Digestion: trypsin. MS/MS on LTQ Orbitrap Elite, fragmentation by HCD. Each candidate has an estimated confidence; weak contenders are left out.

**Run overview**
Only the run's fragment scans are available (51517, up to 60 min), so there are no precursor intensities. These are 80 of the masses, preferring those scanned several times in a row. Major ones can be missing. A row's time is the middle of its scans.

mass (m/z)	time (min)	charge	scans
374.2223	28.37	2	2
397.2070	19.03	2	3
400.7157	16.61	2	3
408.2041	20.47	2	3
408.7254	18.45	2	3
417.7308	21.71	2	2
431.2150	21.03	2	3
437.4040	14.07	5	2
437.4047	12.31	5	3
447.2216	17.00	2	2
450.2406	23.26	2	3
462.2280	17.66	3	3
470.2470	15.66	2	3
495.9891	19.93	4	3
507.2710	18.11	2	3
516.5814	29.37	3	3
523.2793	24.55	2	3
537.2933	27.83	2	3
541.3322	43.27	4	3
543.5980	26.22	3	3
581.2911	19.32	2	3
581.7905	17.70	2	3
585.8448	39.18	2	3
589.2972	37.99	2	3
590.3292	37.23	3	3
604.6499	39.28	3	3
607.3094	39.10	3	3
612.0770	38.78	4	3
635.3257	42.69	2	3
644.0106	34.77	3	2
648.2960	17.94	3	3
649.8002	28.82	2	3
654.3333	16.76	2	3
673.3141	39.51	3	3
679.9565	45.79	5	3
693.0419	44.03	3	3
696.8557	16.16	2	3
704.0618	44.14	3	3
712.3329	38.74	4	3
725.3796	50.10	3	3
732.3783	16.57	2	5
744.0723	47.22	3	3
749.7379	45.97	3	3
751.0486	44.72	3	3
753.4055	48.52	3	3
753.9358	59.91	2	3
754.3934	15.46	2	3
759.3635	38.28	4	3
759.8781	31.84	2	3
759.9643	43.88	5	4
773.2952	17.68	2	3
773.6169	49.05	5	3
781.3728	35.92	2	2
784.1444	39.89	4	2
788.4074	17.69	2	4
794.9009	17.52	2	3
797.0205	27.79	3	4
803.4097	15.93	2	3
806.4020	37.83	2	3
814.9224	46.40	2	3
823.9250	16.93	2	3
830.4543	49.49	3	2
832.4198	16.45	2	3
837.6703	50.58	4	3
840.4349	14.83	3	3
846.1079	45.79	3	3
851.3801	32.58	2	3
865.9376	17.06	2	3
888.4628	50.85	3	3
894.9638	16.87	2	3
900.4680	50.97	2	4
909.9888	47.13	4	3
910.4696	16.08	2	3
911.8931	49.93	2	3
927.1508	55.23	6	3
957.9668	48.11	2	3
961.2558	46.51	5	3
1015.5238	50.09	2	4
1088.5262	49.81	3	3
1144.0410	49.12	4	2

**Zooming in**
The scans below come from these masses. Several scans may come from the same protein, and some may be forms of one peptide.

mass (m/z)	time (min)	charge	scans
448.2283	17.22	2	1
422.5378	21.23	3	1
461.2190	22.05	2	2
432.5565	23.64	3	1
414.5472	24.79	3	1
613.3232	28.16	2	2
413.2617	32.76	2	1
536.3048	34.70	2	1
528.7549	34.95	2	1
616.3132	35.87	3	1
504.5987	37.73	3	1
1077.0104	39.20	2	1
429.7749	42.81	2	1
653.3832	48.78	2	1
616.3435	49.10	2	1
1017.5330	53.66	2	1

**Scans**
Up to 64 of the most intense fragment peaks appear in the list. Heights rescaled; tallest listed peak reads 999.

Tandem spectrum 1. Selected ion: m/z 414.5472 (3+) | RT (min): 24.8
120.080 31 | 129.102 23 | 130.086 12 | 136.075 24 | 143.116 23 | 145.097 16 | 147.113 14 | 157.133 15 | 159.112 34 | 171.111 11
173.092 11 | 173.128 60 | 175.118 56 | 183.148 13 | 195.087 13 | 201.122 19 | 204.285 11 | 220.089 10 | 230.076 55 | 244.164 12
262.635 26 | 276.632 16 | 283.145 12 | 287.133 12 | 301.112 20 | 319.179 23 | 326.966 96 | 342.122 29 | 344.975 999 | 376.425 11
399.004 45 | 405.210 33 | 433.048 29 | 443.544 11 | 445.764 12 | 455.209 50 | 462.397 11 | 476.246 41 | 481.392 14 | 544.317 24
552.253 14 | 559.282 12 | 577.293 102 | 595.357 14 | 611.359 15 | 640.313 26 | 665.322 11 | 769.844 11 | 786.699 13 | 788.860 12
Ion assignments:
175.118: y1
405.210: y3
476.246: y4
577.293: y5
195.087: b2
342.122: b3
455.209: b4
552.253: b5
276.632: b5++
287.133: y2-NH3
559.282: y5-H2O
Assignment: GHM(+15.99)LPITATER
Reliability: 99%

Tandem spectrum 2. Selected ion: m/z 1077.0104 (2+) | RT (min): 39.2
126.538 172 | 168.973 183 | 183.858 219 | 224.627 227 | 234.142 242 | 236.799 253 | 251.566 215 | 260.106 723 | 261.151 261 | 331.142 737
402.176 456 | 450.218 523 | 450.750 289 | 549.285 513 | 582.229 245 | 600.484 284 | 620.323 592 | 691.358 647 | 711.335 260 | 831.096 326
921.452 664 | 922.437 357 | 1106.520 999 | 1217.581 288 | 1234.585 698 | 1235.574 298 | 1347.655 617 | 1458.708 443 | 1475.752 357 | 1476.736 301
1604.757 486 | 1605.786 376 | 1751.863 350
Ion assignments:
234.142: y2
450.218: y4
549.285: y5
620.323: y6
691.358: y7
921.452: y9
1106.520: y11
1234.585: y12
1347.655: y13
1475.752: y14
1751.863: y16
260.106: b2
331.142: b3
402.176: b4
1604.757: b15
1217.581: y12-NH3
1458.708: y14-NH3
Assignment: MQAAFEQLQGQTEAAVDTSK
Reliability: 99%

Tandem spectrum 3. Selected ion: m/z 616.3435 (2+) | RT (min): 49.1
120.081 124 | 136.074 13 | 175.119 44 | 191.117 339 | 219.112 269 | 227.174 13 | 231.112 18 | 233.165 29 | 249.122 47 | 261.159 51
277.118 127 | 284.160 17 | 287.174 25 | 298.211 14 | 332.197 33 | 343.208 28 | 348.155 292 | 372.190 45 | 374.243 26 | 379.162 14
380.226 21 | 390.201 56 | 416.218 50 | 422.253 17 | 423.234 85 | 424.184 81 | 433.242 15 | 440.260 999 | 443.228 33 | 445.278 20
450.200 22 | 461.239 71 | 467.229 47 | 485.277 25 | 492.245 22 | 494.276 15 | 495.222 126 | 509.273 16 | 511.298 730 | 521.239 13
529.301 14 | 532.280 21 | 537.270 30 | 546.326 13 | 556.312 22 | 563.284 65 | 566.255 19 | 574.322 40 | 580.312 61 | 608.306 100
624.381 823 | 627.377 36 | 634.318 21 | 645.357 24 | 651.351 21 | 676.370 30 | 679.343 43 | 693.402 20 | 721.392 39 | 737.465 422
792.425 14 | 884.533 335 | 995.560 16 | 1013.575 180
Ion assignments:
175.119: y1
343.208: y3
440.260: y4
511.298: y5
624.381: y6
737.465: y7
884.533: y8
1013.575: y9
219.112: b2
348.155: b3
495.222: b4
608.306: b5
721.392: b6
792.425: b7
422.253: y4-H2O
423.234: y4-NH3
494.276: y5-NH3
995.560: y9-H2O
191.117: a2
467.229: a4
580.312: a5
227.174: internal LL
233.165: internal FL-CO
249.122: internal FE-CO
261.159: internal FL
277.118: internal FE
298.211: internal LLA
372.190: internal EFL-H2O
374.243: internal FLL
390.201: internal EFL
424.184: internal FEF
445.278: internal FLLA
537.270: internal FEFL
120.081: F immonium
Assignment: AFEFLLAPPAR
Reliability: 99%

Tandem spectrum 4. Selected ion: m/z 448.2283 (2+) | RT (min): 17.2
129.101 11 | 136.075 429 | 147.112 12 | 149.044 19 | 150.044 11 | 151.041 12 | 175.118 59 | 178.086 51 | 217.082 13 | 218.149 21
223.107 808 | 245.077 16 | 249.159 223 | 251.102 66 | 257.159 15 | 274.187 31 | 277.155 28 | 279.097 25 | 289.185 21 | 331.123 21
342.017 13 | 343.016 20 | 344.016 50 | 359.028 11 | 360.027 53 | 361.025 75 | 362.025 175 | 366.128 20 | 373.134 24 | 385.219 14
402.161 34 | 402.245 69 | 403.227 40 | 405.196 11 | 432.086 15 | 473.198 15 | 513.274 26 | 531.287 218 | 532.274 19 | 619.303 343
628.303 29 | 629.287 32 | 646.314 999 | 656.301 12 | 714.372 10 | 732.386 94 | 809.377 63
Ion assignments:
175.118: y1
274.187: y2
403.227: y3
532.274: y4
619.303: y5
732.386: y6
277.155: b2
257.159: y2-NH3
385.219: y3-H2O
714.372: y6-H2O
249.159: a2
136.075: Y immonium
Assignment: YISEEVR
Reliability: 95%

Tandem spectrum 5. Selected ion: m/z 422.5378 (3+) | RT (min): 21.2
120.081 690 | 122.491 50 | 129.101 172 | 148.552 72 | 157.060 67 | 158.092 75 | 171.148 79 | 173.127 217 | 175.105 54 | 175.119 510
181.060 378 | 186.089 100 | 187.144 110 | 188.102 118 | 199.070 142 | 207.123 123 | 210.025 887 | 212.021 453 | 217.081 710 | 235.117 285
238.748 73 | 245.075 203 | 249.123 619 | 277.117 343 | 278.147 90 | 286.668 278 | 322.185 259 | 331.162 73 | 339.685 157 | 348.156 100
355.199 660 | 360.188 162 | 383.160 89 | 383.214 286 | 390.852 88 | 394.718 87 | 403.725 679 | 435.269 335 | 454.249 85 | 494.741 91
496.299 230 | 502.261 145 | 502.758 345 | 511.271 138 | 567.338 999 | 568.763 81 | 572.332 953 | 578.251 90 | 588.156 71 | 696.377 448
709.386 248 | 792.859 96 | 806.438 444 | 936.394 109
Ion assignments:
175.119: y1
322.185: y2
435.269: y3
572.332: y4
286.668: y4++
709.386: y5
355.199: y5++
806.438: y6
403.725: y6++
454.249: y7++
511.271: y8++
245.075: b2
158.092: y1-NH3
502.261: y8-H2O++
502.758: y8-NH3++
217.081: a2
207.123: internal PH-CO
235.117: internal PH
120.081: F immonium
Assignment: DENTPHHIFR
Reliability: 99%

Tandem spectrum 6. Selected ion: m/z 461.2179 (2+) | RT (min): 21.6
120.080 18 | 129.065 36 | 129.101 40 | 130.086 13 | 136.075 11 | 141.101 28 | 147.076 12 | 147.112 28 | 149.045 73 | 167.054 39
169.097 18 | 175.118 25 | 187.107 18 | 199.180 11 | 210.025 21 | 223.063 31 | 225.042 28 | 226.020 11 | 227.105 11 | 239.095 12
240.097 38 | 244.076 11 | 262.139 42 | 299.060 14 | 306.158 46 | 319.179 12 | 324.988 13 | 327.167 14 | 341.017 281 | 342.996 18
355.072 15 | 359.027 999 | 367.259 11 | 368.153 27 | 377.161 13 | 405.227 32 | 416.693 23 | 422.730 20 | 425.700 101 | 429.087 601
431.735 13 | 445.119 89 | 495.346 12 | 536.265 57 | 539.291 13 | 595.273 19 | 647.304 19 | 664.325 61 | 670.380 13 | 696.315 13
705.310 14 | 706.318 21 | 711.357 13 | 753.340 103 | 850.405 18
Ion assignments:
147.112: y1
262.139: y2
377.161: y3
595.273: y5
696.315: y6
753.340: y7
850.405: y8
425.700: y8++
169.097: b2
327.167: b4
129.101: y1-H2O
130.086: y1-NH3
416.693: y8-H2O++
141.101: a2
120.080: F immonium
Assignment: APGTAFDDK
Reliability: 90%

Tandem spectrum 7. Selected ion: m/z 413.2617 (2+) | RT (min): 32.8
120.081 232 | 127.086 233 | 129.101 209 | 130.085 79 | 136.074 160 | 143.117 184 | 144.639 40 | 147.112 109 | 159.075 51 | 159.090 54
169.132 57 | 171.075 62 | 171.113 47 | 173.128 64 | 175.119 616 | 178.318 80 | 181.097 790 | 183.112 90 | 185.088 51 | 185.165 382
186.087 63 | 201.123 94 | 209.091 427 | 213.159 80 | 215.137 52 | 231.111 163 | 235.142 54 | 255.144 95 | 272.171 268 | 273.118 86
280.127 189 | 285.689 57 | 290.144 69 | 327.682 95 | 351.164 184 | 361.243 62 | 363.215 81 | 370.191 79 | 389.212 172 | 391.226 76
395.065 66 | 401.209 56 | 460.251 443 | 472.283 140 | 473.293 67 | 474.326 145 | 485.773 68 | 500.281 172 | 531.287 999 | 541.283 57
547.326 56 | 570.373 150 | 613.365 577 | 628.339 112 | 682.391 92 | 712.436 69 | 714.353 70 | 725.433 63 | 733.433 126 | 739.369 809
Ion assignments:
175.119: y1
272.171: y2
401.209: y3
500.281: y4
613.365: y5
712.436: y6
213.159: b2
255.144: y2-NH3
185.165: a2
Assignment: LVLVEPR
Reliability: 95%

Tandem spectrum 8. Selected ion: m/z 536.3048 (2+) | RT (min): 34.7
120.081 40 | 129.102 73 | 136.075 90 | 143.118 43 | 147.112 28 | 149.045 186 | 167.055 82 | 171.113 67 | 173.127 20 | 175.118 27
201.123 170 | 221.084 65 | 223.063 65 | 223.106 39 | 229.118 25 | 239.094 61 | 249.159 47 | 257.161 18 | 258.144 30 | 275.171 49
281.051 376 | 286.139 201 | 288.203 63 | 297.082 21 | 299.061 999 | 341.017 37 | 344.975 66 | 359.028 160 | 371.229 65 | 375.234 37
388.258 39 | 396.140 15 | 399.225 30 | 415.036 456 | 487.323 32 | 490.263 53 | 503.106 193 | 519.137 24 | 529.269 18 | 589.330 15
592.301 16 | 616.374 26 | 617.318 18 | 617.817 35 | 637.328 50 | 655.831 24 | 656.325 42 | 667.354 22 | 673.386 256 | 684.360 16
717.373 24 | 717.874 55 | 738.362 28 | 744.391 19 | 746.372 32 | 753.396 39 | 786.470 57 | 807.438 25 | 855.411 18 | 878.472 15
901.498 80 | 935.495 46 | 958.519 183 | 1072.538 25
Ion assignments:
147.112: y1
275.171: y2
388.258: y3
487.323: y4
673.386: y6
786.470: y7
901.498: y8
958.519: y9
171.113: b2
286.139: b3
399.225: b4
684.360: b7
129.102: y1-H2O
257.161: y2-H2O
371.229: y3-NH3
143.118: a2
258.144: a3
Assignment: LGDIGEVIQK
Reliability: 99%

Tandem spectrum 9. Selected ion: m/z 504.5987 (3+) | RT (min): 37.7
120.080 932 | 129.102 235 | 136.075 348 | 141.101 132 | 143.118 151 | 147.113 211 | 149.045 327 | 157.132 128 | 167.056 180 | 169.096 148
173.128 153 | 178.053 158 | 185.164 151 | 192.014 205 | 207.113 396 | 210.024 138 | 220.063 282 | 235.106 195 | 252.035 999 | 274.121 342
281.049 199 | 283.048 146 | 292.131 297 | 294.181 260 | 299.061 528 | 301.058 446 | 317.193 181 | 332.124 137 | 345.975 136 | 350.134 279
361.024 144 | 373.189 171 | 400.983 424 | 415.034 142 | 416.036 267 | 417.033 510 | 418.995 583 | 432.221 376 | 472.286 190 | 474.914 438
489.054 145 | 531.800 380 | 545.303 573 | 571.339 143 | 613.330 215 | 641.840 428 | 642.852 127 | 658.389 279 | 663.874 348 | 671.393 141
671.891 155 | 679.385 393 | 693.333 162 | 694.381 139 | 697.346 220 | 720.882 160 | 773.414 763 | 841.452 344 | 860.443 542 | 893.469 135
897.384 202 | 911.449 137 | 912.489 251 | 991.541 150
Ion assignments:
147.113: y1
294.181: y2
991.541: y8
531.800: y9++
613.330: y10++
641.840: y11++
720.882: y13++
129.102: y1-H2O
120.080: F immonium
136.075: Y immonium
Assignment: AGTGYAAIDRLEFK
Reliability: 99%

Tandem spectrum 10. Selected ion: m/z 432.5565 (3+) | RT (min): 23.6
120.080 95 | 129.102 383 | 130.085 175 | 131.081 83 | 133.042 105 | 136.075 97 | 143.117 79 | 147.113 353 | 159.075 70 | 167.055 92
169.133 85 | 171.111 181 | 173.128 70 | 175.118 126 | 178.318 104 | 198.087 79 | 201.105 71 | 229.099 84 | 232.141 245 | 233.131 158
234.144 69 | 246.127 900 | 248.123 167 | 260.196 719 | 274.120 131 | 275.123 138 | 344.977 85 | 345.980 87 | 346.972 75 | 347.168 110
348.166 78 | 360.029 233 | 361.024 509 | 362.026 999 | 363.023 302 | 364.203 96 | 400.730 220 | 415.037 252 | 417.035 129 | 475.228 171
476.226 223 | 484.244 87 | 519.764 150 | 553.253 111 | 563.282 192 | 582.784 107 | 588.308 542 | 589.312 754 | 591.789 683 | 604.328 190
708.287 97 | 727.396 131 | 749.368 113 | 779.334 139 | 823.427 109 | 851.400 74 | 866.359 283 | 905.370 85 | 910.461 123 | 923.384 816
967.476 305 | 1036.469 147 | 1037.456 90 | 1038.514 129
Ion assignments:
147.113: y1
260.196: y2
823.427: y6
910.461: y7
967.476: y8
484.244: y8++
1038.514: y9
519.764: y9++
563.282: y10++
591.789: y11++
171.111: b2
1036.469: b10
129.102: y1-H2O
130.085: y1-NH3
582.784: y11-H2O++
143.117: a2
136.075: Y immonium
Assignment: IGSAGSYREDLK
Reliability: 99%

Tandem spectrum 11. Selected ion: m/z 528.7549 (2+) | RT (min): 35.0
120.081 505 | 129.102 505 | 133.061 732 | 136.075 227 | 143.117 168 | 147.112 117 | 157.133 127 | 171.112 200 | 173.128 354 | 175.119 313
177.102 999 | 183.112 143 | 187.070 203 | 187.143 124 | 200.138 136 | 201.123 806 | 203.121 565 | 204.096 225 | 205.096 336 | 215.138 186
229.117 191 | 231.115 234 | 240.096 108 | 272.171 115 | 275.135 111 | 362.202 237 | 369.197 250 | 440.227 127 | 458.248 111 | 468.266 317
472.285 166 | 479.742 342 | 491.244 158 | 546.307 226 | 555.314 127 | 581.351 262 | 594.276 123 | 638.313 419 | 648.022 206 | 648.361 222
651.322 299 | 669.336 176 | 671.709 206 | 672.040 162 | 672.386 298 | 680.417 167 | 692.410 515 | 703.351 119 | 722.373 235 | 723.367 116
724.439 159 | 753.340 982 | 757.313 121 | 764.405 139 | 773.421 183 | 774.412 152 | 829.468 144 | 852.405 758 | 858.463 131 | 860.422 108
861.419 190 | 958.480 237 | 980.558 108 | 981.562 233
Ion assignments:
147.112: y1
362.202: y3
491.244: y4
638.313: y5
753.340: y6
852.405: y7
205.096: b2
129.102: y1-H2O
177.102: a2
120.081: F immonium
Assignment: GFVDFETNK
Reliability: 90%

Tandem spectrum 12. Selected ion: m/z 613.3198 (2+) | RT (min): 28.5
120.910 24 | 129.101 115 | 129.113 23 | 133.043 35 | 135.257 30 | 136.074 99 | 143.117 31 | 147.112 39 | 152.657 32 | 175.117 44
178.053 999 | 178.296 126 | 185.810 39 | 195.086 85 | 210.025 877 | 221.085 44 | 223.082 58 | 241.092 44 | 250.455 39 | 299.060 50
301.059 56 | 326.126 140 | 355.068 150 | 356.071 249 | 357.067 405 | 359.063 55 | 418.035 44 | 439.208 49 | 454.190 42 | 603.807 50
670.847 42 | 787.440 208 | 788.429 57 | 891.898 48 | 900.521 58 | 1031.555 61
Against scan 1, this peptide measures about 15.99 Da lighter. Shared peaks include scan 1's b2 and y1. Shifted by that mass: scan 1's b3 to 326.126, b4 to 439.208.
Ion assignments:
175.117: y1
787.440: y7
900.521: y8
1031.555: y9
195.086: b2
326.126: b3
439.208: b4
129.113: R immonium
Assignment: GHMLPITATER
Reliability: 90%

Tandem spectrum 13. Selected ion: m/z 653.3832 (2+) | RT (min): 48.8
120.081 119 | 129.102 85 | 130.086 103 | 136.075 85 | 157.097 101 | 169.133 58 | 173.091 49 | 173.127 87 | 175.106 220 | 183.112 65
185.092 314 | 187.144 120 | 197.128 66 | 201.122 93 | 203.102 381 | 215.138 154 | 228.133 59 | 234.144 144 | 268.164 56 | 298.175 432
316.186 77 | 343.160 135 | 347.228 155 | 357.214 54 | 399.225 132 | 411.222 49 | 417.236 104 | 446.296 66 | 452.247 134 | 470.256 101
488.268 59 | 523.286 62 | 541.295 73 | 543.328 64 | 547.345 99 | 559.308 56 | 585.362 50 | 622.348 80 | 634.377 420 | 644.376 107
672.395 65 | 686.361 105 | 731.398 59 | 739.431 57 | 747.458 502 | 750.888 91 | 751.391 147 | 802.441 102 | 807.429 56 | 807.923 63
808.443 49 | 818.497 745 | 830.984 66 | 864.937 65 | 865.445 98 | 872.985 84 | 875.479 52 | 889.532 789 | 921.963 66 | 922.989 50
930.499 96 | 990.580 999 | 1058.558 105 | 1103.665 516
Ion assignments:
234.144: y2
347.228: y3
446.296: y4
547.345: y5
634.377: y6
747.458: y7
818.497: y8
889.532: y9
990.580: y10
1103.665: y11
203.102: b2
316.186: b3
417.236: b4
488.268: b5
559.308: b6
672.395: b7
129.102: y1-H2O
130.086: y1-NH3
543.328: y11-H2O++
185.092: b2-H2O
298.175: b3-H2O
399.225: b4-H2O
470.256: b5-H2O
541.295: b6-H2O
175.106: a2
644.376: prec-H2O++
173.091: internal TA
173.127: internal IS-CO
183.112: internal IS-H2O
187.144: internal TL-CO
197.128: internal TL-H2O
201.122: internal IS
215.138: internal TL
357.214: internal LTAA
Assignment: TTLTAAISTVLSK
Reliability: 99%

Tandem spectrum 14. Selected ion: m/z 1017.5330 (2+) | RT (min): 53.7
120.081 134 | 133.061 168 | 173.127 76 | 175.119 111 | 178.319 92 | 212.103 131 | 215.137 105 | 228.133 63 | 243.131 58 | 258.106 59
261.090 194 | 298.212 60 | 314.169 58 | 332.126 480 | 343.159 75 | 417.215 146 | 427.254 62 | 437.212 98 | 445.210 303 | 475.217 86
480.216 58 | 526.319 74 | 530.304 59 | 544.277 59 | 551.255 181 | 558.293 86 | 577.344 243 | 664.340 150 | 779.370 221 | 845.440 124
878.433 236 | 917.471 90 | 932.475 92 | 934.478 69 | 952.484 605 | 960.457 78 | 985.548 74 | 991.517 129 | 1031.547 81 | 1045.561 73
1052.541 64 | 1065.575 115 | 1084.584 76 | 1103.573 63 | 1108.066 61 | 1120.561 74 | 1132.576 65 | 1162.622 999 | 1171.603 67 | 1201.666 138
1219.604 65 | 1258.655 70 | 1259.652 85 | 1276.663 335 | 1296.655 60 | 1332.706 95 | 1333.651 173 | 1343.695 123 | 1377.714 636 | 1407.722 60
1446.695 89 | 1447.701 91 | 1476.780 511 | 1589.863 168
Ion assignments:
175.119: y1
577.344: y5
952.484: y8
1065.575: y9
1162.622: y10
1276.663: y11
1377.714: y12
1476.780: y13
1589.863: y14
261.090: b2
332.126: b3
445.210: b4
558.293: b5
934.478: y8-H2O
1258.655: y11-H2O
417.215: a4
212.103: internal NP
298.212: internal ALI
314.169: internal EAL
427.254: internal EALI
475.217: internal PYDV
120.081: F immonium
1259.652: y11-H2O 13C
Assignment: MEALIVTNPIPYDVGVFR
Reliability: 99%

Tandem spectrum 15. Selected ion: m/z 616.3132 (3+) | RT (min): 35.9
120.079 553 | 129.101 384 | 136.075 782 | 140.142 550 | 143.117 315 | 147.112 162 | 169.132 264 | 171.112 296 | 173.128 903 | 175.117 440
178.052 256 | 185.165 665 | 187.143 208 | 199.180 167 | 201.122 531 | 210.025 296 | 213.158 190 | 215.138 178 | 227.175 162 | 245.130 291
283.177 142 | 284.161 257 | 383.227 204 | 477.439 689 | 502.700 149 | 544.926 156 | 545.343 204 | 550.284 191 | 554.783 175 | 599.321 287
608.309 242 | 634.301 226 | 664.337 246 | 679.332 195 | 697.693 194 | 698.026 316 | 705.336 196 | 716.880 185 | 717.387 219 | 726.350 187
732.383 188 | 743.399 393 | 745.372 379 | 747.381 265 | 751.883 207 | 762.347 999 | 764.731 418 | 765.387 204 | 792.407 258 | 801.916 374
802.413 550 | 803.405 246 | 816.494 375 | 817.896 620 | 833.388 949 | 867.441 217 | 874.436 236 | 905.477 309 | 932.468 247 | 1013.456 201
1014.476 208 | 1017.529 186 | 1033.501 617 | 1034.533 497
Ion assignments:
175.117: y1
550.284: y4
679.332: y5
792.407: y6
905.477: y7
1034.533: y8
817.896: y14++
874.436: y15++
213.158: b2
1017.529: y8-NH3
185.165: a2
Assignment: VLGDEADIEIIETHHR
Reliability: 99%

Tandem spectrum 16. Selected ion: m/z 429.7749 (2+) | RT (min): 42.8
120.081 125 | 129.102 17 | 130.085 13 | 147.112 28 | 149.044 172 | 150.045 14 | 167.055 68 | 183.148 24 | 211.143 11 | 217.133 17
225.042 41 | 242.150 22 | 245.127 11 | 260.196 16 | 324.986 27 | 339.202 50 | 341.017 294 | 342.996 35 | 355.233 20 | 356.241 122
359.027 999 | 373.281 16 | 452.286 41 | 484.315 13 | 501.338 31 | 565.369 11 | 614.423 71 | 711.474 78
Ion assignments:
147.112: y1
260.196: y2
373.281: y3
501.338: y4
614.423: y5
711.474: y6
356.241: y6++
245.127: b2
129.102: y1-H2O
130.085: y1-NH3
484.315: y4-NH3
217.133: a2
339.202: internal PLQ
355.233: internal LQI
452.286: internal PLQI
565.369: internal PLQIL
120.081: F immonium
Assignment: FPLQILK
Reliability: 99%

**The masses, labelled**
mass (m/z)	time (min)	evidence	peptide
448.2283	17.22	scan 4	YISEEVR
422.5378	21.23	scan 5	DENTPHHIFR
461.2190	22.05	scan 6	APGTAFDDK
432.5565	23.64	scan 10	IGSAGSYREDLK
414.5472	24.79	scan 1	GHM(+15.99)LPITATER
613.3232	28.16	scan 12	GHMLPITATER
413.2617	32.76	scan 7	LVLVEPR
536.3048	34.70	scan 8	LGDIGEVIQK
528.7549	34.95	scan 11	GFVDFETNK
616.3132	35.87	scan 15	VLGDEADIEIIETHHR
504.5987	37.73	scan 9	AGTGYAAIDRLEFK
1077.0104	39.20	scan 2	MQAAFEQLQGQTEAAVDTSK
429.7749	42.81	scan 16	FPLQILK
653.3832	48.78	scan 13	TTLTAAISTVLSK
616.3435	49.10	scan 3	AFEFLLAPPAR
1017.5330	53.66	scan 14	MEALIVTNPIPYDVGVFR